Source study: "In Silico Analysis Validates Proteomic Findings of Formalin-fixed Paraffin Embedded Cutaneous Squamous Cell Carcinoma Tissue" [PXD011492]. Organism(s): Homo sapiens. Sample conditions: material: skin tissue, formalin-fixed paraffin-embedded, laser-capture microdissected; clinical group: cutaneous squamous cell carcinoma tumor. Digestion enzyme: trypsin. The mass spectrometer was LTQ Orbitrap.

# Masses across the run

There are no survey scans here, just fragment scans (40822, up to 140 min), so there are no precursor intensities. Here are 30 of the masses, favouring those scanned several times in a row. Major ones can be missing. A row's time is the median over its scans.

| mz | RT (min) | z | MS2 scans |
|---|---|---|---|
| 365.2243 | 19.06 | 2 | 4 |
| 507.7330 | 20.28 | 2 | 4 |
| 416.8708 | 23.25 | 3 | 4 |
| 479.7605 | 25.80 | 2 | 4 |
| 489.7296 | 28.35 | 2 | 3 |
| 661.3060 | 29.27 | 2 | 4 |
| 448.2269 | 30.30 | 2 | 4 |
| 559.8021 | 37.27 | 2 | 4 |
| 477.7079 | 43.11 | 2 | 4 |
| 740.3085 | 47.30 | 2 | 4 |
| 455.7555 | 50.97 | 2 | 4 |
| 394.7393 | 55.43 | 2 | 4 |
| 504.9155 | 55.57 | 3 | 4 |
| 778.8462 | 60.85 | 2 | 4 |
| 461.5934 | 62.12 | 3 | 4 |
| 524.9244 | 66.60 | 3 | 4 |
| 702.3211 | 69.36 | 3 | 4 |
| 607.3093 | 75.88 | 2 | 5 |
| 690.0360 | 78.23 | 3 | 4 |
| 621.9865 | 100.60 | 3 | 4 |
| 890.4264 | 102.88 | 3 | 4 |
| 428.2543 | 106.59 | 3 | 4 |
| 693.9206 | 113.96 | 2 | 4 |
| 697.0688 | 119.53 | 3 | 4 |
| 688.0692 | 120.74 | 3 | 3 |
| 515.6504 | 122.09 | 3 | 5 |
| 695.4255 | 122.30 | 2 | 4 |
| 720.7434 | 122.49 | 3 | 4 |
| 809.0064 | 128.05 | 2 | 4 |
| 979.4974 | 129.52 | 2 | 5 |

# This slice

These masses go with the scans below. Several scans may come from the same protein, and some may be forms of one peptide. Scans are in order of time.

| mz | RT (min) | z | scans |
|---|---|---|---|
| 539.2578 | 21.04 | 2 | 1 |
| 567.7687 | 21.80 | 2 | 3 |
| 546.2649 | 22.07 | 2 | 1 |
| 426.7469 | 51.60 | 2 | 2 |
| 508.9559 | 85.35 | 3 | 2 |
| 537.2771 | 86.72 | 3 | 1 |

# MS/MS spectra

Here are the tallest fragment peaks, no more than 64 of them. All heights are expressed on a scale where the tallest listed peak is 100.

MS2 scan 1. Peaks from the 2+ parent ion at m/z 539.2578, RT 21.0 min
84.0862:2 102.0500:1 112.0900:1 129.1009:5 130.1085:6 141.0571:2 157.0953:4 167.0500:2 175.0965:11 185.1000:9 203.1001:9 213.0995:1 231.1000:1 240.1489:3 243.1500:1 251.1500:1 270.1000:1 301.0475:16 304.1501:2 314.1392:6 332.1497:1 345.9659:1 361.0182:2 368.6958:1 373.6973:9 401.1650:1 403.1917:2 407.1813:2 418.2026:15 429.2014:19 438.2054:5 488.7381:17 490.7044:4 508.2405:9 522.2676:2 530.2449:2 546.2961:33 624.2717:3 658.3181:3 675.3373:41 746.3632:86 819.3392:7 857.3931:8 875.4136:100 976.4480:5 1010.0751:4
Explained peaks: 418.2026 y3, 546.2961 y4, 675.3373 y5, 746.3632 y6, 373.6973 y6^2, 875.4136 y7, 438.2054 y7^2, 976.4480 y8, 488.7381 y8^2, 203.1001 b2, 332.1497 b3, 658.3181 y5-NH3, 857.3931 y7-H2O, 429.2014 y7-H2O^2, 314.1392 b3-H2O, 304.1501 a3, 530.2449 prec-H2O^2
Hits: {"TTEAEKNER": "almost certain, 99%"}
Protein: Moesin (MSN, P26038)

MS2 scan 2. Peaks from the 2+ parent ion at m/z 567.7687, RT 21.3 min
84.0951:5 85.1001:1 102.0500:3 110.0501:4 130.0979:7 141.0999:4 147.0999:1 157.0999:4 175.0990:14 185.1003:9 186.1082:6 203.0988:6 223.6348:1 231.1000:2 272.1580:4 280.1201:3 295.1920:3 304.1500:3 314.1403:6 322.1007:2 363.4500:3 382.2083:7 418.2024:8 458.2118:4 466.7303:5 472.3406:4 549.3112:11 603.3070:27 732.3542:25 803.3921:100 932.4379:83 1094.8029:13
Relative to scan 1, this peptide measures about 57.02 Da heavier. Shared peaks include scan 1's b2 and y3. Moved by the same mass: that scan's y4 to 603.3070, y5 to 732.3542, y6 to 803.3921, y7 to 932.4379.
Explained peaks: 418.2024 y3, 603.3070 y4, 732.3542 y5, 803.3921 y6, 932.4379 y7, 466.7303 y7^2, 203.0988 b2, 458.2118 y7-NH3^2, 314.1403 b3-H2O, 304.1500 a3
Hits: {"TTEAEK(+57.02)NER": "about even, 60%"}
Protein: Moesin (MSN, P26038), if the peptide is right

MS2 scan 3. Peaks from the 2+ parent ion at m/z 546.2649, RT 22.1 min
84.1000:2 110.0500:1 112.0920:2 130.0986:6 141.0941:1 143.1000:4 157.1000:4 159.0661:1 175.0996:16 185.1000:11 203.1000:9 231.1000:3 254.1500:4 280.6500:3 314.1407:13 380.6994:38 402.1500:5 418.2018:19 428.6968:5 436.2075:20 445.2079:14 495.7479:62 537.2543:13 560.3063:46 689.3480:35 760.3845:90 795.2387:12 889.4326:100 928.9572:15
Against scan 1, this peptide measures about 14.01 Da heavier. The peaks in common include that scan's b2 and y3. Moved by the same mass, divided by the ion's charge: that scan's y4 to 560.3063, y5 to 689.3480, y6 to 760.3845, y6^2 to 380.6994, y7 to 889.4326.
Explained peaks: 418.2018 y3, 560.3063 y4, 689.3480 y5, 760.3845 y6, 380.6994 y6^2, 889.4326 y7, 495.7479 y8^2, 203.1000 b2, 436.2075 y7-H2O^2, 314.1407 b3-H2O, 537.2543 prec-H2O^2
Hits: {"TTEAEK(+14.02)NER": "highly likely, 90%"}
Protein: Moesin (MSN, P26038)

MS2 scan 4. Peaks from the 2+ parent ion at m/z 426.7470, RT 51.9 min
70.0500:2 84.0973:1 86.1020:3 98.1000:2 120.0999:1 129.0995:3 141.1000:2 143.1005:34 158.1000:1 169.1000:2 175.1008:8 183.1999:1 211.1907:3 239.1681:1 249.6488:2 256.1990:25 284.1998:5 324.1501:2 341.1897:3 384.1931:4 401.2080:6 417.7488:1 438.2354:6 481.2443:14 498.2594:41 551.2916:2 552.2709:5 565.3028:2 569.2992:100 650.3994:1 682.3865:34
Explained peaks: 341.1897 y3, 569.2992 y5, 682.3865 y6, 284.1998 b3, 551.2916 y5-H2O, 552.2709 y5-NH3, 256.1990 a3, 417.7488 prec-H2O^2
Hits: {"AVLDLHGK": "more likely than not, 65%"}
Protein: Polyadenylate-binding protein 5 (PABPC5, Q96DU9), if the peptide is right

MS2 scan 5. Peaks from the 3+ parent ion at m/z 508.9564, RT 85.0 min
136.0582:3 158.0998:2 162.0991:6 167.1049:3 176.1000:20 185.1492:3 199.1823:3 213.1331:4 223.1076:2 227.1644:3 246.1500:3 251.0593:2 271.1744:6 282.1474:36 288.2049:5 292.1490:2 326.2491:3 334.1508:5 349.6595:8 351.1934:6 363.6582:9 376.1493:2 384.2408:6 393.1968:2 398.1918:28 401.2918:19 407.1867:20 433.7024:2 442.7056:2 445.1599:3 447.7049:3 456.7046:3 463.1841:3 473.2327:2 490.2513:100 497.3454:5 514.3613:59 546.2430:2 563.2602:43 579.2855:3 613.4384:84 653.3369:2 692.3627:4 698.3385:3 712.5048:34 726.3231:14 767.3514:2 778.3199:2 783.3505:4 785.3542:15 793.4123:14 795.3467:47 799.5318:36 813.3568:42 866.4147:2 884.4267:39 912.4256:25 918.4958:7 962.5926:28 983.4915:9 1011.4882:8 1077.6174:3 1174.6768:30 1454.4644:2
Explained peaks: no ion series assigned
Hits: unassigned

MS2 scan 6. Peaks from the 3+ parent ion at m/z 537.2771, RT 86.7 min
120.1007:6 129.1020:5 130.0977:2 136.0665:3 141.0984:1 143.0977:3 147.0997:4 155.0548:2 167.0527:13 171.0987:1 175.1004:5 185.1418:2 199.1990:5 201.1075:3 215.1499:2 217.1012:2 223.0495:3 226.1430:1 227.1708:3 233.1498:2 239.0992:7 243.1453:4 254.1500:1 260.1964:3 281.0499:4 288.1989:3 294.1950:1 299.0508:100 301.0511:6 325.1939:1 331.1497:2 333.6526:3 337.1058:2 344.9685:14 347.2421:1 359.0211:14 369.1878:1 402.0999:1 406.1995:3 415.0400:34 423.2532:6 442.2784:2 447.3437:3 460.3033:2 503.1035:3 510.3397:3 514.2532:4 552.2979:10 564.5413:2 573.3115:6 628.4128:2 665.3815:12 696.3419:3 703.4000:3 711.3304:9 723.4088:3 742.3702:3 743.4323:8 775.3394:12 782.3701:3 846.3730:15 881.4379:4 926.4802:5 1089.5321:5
Explained peaks: 260.1964 y2, 423.2532 y3, 552.2979 y4, 665.3815 y5, 775.3394 b6, 846.3730 b7, 129.1020 y1-H2O, 782.3701 b7-CH4SO, 881.4379 b8-CH4SO
Hits: {"(+57.02)-GM(+15.99)LREDAVLEYLK": "more likely than not, 65%", "GM(+15.99)LRE(+57.02)DAVLEYLK": "less likely, 5%"}
The peaks do not settle the modification site.
Protein: Moesin (MSN, P26038), if the peptide is right

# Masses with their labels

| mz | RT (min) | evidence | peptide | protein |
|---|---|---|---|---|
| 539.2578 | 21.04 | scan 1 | TTEAEKNER | MSN |
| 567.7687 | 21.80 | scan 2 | TTEAEK(+57.02)NER (uncertain) | MSN, if the peptide is right |
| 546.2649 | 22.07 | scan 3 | TTEAEK(+14.02)NER | MSN |
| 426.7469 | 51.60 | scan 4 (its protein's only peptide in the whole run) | AVLDLHGK (uncertain) | PABPC5, if the peptide is right (rests on one peptide) |
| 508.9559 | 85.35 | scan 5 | unassigned | - |
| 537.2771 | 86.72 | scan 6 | (+57.02)-GM(+15.99)LREDAVLEYLK (uncertain) | MSN, if the peptide is right |